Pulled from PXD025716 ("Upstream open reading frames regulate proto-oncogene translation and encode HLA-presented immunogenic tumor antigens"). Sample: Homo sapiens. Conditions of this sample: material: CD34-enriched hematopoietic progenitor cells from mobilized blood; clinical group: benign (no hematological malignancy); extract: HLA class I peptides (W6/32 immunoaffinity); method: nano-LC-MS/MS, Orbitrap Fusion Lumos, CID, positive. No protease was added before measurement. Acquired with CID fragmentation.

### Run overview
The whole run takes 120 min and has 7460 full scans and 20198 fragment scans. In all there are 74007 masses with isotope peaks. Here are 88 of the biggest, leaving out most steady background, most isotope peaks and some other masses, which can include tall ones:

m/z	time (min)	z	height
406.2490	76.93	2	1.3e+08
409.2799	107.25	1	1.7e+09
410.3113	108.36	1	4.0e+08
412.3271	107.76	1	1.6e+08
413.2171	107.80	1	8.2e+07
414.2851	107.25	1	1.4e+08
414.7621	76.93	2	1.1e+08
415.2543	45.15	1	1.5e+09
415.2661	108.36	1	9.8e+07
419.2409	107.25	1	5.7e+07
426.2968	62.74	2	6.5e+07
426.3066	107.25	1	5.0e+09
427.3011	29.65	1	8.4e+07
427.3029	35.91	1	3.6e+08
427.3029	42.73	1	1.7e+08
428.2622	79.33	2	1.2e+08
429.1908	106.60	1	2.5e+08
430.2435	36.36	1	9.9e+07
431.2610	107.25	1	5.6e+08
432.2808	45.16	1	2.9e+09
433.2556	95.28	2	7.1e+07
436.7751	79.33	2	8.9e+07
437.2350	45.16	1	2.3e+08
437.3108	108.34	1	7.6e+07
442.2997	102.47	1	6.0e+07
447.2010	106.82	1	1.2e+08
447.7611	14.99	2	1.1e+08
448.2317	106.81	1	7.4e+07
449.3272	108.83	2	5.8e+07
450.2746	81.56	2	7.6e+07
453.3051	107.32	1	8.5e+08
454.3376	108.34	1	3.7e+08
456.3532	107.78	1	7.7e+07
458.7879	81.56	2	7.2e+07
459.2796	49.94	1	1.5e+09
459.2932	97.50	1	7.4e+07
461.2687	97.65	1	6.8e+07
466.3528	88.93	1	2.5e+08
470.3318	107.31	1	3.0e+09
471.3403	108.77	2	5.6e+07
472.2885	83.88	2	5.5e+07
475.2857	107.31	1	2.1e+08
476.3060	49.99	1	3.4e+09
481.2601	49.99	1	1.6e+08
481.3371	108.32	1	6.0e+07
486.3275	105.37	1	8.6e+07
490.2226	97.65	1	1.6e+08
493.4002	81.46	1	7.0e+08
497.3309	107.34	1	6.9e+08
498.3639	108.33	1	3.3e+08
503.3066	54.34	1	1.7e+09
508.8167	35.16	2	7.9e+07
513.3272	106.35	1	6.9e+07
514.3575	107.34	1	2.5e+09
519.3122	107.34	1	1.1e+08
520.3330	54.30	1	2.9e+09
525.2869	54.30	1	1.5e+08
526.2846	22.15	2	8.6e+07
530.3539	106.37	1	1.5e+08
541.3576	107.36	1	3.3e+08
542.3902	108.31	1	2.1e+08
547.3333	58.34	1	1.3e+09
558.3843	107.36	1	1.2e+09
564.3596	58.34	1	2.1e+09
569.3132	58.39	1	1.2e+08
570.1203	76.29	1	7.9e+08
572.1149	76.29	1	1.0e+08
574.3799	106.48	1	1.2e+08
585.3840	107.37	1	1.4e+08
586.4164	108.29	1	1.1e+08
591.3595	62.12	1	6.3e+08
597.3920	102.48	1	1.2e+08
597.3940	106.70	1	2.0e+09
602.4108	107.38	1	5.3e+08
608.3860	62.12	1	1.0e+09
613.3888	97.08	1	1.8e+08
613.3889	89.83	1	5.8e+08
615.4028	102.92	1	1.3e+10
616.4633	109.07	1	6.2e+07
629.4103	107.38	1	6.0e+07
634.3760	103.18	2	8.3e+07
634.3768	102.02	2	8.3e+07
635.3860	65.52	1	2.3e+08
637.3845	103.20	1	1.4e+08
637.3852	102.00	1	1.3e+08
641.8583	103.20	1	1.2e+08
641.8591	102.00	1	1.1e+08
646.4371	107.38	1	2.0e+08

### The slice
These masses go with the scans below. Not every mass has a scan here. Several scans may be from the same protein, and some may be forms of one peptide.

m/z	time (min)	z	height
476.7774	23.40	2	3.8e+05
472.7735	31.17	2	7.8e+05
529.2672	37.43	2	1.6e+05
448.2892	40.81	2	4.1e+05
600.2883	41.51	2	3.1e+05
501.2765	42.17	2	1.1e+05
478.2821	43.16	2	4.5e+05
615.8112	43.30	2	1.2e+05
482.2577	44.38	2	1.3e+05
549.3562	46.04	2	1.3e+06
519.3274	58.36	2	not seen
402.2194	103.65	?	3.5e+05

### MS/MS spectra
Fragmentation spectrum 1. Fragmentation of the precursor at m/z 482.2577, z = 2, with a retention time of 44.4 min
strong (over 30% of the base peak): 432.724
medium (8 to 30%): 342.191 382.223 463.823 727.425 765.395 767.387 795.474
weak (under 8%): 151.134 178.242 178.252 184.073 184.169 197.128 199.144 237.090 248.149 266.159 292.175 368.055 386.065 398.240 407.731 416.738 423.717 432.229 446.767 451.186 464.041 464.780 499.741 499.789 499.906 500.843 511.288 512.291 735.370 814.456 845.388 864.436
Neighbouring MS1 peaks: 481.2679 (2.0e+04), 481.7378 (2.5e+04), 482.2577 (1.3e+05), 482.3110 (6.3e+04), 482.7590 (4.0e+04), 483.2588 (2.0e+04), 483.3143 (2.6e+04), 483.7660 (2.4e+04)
Proposed peptide: VPGGRFISM
ID confidence: secure
From: EEF1A lysine methyltransferase 4 (EEF1AKMT4, P0DPD7)
Peak identities:
197.128 b2
237.090 y2
407.731 b8++
423.717 y8-H2O++
432.724 y8++
727.425 b7
767.387 y7
814.456 b8
864.436 y8

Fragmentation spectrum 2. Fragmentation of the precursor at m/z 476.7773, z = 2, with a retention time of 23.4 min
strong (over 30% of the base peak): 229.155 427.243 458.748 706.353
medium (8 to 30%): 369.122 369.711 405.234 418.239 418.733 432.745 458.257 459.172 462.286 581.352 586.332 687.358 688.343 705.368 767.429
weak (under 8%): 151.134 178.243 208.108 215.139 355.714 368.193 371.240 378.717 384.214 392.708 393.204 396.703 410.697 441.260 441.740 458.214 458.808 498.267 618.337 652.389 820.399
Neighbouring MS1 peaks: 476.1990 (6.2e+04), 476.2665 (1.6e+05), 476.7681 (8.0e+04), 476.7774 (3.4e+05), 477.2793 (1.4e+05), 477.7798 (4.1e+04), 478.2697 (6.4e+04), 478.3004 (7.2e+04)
Proposed peptide: APWARRPV
ID confidence: probable
From: Rho guanine nucleotide exchange factor 2 (ARHGEF2, Q92974)
Peak identities:
215.139 y2
369.711 b6++
371.240 y3
418.239 b7++
432.745 y7-NH3++
441.260 y7++
581.352 y5-NH3
767.429 y6-NH3

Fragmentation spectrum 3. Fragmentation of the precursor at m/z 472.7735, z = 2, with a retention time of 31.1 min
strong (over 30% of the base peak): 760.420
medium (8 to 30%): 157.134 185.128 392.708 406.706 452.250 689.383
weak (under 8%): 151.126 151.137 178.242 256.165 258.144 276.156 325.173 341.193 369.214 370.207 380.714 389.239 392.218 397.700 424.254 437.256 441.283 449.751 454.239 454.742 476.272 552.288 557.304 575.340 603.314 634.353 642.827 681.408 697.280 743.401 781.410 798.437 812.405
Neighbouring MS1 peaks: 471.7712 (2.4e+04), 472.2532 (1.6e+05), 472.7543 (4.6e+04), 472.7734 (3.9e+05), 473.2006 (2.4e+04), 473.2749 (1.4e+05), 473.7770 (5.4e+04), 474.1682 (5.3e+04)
Proposed peptide: ALANVSIEK
ID confidence: secure
From: Coatomer subunit beta (COPB1, P53618)
Peak identities:
157.134 a2
185.128 b2
256.165 b3
258.144 y2-H2O
276.156 y2
370.207 b4
380.714 y7++
389.239 y3
437.256 y8++
452.250 b5-NH3
476.272 y4
575.340 y5
689.383 y6
760.420 y7
781.410 b8-NH3
798.437 b8
Likely interfering peptide: SPRPGGPYL/2 at m/z 472.25, with b3 341.193, y3 392.218, b6 552.288, y6 603.314, b8 812.405

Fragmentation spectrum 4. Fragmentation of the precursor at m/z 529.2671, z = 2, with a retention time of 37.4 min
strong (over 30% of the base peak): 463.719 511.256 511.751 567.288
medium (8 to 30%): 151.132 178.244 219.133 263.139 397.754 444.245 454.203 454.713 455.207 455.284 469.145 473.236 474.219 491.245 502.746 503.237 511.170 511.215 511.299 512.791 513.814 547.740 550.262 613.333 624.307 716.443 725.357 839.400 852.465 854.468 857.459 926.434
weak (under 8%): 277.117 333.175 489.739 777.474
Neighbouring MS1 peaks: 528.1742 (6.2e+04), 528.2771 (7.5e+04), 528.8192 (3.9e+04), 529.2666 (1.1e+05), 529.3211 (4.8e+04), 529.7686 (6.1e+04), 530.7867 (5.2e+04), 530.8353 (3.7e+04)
Proposed peptide: QPNNLGTNSL
ID confidence: secure
From: Mastermind-like protein 3 (MAML3, Q96JK9)
Peak identities:
219.133 y2
333.175 y3
454.203 b4
473.236 y5-H2O
474.219 y5-NH3
491.245 y5
550.262 b5-NH3
567.288 b5
624.307 b6
725.357 b7
839.400 b8
926.434 b9

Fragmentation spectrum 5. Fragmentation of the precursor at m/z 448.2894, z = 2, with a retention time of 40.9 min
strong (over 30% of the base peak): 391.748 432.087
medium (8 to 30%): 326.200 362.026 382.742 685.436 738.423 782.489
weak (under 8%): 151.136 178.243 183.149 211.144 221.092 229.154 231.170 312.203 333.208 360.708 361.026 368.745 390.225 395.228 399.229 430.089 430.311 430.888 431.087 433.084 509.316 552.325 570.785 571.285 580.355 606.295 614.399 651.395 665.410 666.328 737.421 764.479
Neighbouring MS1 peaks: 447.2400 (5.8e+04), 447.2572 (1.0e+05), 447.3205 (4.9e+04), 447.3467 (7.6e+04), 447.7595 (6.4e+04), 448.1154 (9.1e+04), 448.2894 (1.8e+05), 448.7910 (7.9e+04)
Proposed peptide: IPANRIVL
ID confidence: secure
From: Acyl-protein thioesterase 2 (LYPLA2, O95372)
Peak identities:
183.149 a2
211.144 b2
231.170 y2
333.208 b6++
382.742 b7++
391.748 y7++
552.325 b5
614.399 y5
651.395 internal PANRIV
665.410 b6
685.436 y6
764.479 b7
782.489 y7

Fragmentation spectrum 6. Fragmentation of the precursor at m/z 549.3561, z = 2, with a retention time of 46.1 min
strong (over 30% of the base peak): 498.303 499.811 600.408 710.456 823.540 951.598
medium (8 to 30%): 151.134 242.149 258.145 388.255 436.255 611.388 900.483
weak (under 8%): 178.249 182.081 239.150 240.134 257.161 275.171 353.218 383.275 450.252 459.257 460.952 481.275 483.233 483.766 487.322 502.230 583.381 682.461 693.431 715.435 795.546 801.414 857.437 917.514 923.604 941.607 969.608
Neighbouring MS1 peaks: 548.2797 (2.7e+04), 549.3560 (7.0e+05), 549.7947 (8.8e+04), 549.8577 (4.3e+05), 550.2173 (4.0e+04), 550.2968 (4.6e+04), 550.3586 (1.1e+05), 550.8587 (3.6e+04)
Proposed peptide: RIIDLVLQK
ID confidence: secure
From: Importin-8 (IPO8, O15397)
Peak identities:
242.149 internal LQ
257.161 y2-H2O
258.145 y2-NH3
275.171 y2
383.275 b3
388.255 y3
481.275 b4-NH3
487.322 y4
498.303 b4
583.381 y5-NH3
600.408 y5
611.388 b5
682.461 a6
693.431 b6-NH3
710.456 b6
715.435 y6
795.546 a7
823.540 b7
923.604 a8
941.607 y8
951.598 b8

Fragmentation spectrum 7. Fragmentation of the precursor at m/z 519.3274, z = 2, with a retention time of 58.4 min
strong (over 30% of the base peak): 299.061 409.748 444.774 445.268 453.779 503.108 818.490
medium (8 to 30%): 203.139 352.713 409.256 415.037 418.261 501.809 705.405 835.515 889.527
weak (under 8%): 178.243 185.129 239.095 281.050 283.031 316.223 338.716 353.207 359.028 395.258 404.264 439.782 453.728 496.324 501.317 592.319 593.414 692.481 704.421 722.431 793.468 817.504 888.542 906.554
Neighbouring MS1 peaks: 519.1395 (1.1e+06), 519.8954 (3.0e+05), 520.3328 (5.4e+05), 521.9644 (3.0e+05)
Proposed peptide: QPRNLLLAL
ID confidence: probable
From: dCTP pyrophosphatase 1 (DCTPP1, Q9H773)
Peak identities:
185.129 y2-H2O
203.139 y2
316.223 y3
352.713 b6-H2O++
353.207 b6-NH3++
409.256 b7-H2O++
409.748 b7-NH3++
418.261 b7++
444.774 b8-H2O++
445.268 b8-NH3++
453.779 b8++
592.319 b5-NH3
704.421 b6-H2O
705.405 b6-NH3
722.431 b6
817.504 b7-H2O
818.490 b7-NH3
835.515 b7
888.542 b8-H2O
889.527 b8-NH3
906.554 b8

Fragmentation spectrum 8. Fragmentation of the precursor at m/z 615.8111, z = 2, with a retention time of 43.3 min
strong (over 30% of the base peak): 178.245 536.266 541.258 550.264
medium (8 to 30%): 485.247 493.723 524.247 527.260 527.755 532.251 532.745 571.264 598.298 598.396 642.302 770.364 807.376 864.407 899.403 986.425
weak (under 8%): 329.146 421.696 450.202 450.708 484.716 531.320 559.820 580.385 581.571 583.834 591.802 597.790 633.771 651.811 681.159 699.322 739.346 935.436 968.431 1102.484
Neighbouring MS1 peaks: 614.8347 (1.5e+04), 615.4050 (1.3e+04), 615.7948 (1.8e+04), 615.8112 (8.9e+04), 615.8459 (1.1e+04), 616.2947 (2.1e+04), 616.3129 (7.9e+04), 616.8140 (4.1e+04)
Proposed peptide: GPMERAGAESIL
ID confidence: secure
From: Proto-oncogene vav (VAV1, P15498)
Peak identities:
329.146 internal AGAE
450.202 b9++
450.708 b9++ M+1
484.716 b10-H2O++
493.723 b10++
541.258 b11-H2O++
550.264 b11++
571.264 b5
642.302 b6
699.322 b7
770.364 b8
899.403 b9
968.431 b10-H2O
986.425 b10

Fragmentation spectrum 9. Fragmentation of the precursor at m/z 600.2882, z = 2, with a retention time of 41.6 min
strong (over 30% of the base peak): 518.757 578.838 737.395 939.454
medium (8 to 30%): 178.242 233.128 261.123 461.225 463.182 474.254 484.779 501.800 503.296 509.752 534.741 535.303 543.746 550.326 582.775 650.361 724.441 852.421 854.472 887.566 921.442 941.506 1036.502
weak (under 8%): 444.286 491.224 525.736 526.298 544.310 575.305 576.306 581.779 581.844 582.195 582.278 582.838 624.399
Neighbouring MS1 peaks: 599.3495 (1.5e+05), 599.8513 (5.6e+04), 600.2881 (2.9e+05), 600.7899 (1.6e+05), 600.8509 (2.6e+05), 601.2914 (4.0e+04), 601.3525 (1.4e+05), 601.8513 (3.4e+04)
Proposed peptide: YPSDSFRQSL
ID confidence: secure
From: Rho guanine nucleotide exchange factor 2 (ARHGEF2, Q92974)
Peak identities:
233.128 a2
261.123 b2
461.225 y8-H2O++
463.182 b4
491.224 b8++
503.296 y4
509.752 y9-H2O++
518.757 y9++
525.736 b9-H2O++
534.741 b9++
650.361 y5
737.395 y6
852.421 y7
921.442 y8-H2O
939.454 y8
1036.502 y9

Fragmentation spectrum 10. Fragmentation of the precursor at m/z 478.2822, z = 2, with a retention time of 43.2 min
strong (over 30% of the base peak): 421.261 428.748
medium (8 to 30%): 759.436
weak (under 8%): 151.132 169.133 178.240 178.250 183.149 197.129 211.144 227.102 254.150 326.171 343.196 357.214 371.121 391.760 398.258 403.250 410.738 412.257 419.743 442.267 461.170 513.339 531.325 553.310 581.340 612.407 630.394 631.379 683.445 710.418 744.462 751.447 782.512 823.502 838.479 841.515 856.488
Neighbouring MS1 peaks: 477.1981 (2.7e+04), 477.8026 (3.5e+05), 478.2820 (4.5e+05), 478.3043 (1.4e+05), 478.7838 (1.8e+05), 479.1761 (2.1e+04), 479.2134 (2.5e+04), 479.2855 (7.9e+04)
Proposed peptide: VPEVRLGSV
ID confidence: secure
From: Arf-GAP with Rho-GAP domain, ANK repeat and PH domain-containing protein 1 (ARAP1, Q96P48)
Peak identities:
169.133 a2
197.129 b2
227.102 internal PE
326.171 b3
357.214 y4-H2O
410.738 b8-H2O++
419.743 b8++
428.748 y8++
531.325 y5
581.340 b5
630.394 y6
751.447 b7
759.436 y7
838.479 b8
856.488 y8
Likely interfering peptide: ATVAVPLVGK/2 at m/z 477.80, with b4 343.196, b5 442.267, y5 513.339, y6 612.407, y7 683.445, y8 782.512

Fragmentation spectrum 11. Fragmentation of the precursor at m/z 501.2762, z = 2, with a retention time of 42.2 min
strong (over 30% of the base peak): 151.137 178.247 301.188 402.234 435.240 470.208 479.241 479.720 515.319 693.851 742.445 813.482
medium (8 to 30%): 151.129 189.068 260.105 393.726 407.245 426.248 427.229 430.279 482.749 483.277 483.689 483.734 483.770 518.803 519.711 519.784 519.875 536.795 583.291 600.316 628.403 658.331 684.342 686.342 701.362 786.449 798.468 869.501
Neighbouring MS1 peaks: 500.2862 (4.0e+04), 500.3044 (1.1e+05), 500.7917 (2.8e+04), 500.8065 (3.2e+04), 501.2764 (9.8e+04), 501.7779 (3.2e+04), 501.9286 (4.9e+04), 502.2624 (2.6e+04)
Proposed peptide: GMANLLTGPK
ID confidence: secure
From: Synaptic vesicle membrane protein VAT-1 homolog (VAT1, Q99536)
Peak identities:
189.068 b2
260.105 b3
301.188 y3
402.234 y4
407.245 y8++
470.208 b5-NH3
515.319 y5
583.291 b6-NH3
600.316 b6
628.403 y6
684.342 b7-NH3
701.362 b7
742.445 y7
813.482 y8

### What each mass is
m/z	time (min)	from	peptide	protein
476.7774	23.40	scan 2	APWARRPV	ARHGEF2
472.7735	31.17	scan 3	ALANVSIEK	COPB1
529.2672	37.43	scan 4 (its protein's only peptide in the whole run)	QPNNLGTNSL	MAML3 (rests on one peptide)
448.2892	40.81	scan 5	IPANRIVL	LYPLA2
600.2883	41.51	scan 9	YPSDSFRQSL	ARHGEF2
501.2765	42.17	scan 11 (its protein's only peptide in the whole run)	GMANLLTGPK	VAT1 (rests on one peptide)
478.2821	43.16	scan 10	VPEVRLGSV	ARAP1
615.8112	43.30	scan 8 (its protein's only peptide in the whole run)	GPMERAGAESIL	VAV1 (rests on one peptide)
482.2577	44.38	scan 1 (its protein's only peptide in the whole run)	VPGGRFISM	EEF1AKMT4 (rests on one peptide)
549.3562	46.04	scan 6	RIIDLVLQK	IPO8
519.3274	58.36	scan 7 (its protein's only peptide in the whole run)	QPRNLLLAL	DCTPP1 (rests on one peptide)
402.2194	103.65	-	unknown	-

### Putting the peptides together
- Scans 2 and 9: 2 peptides of Rho guanine nucleotide exchange factor 2 (ARHGEF2, Q92974). These scans cover residues 125-134 and 873-880 of its 986 residues.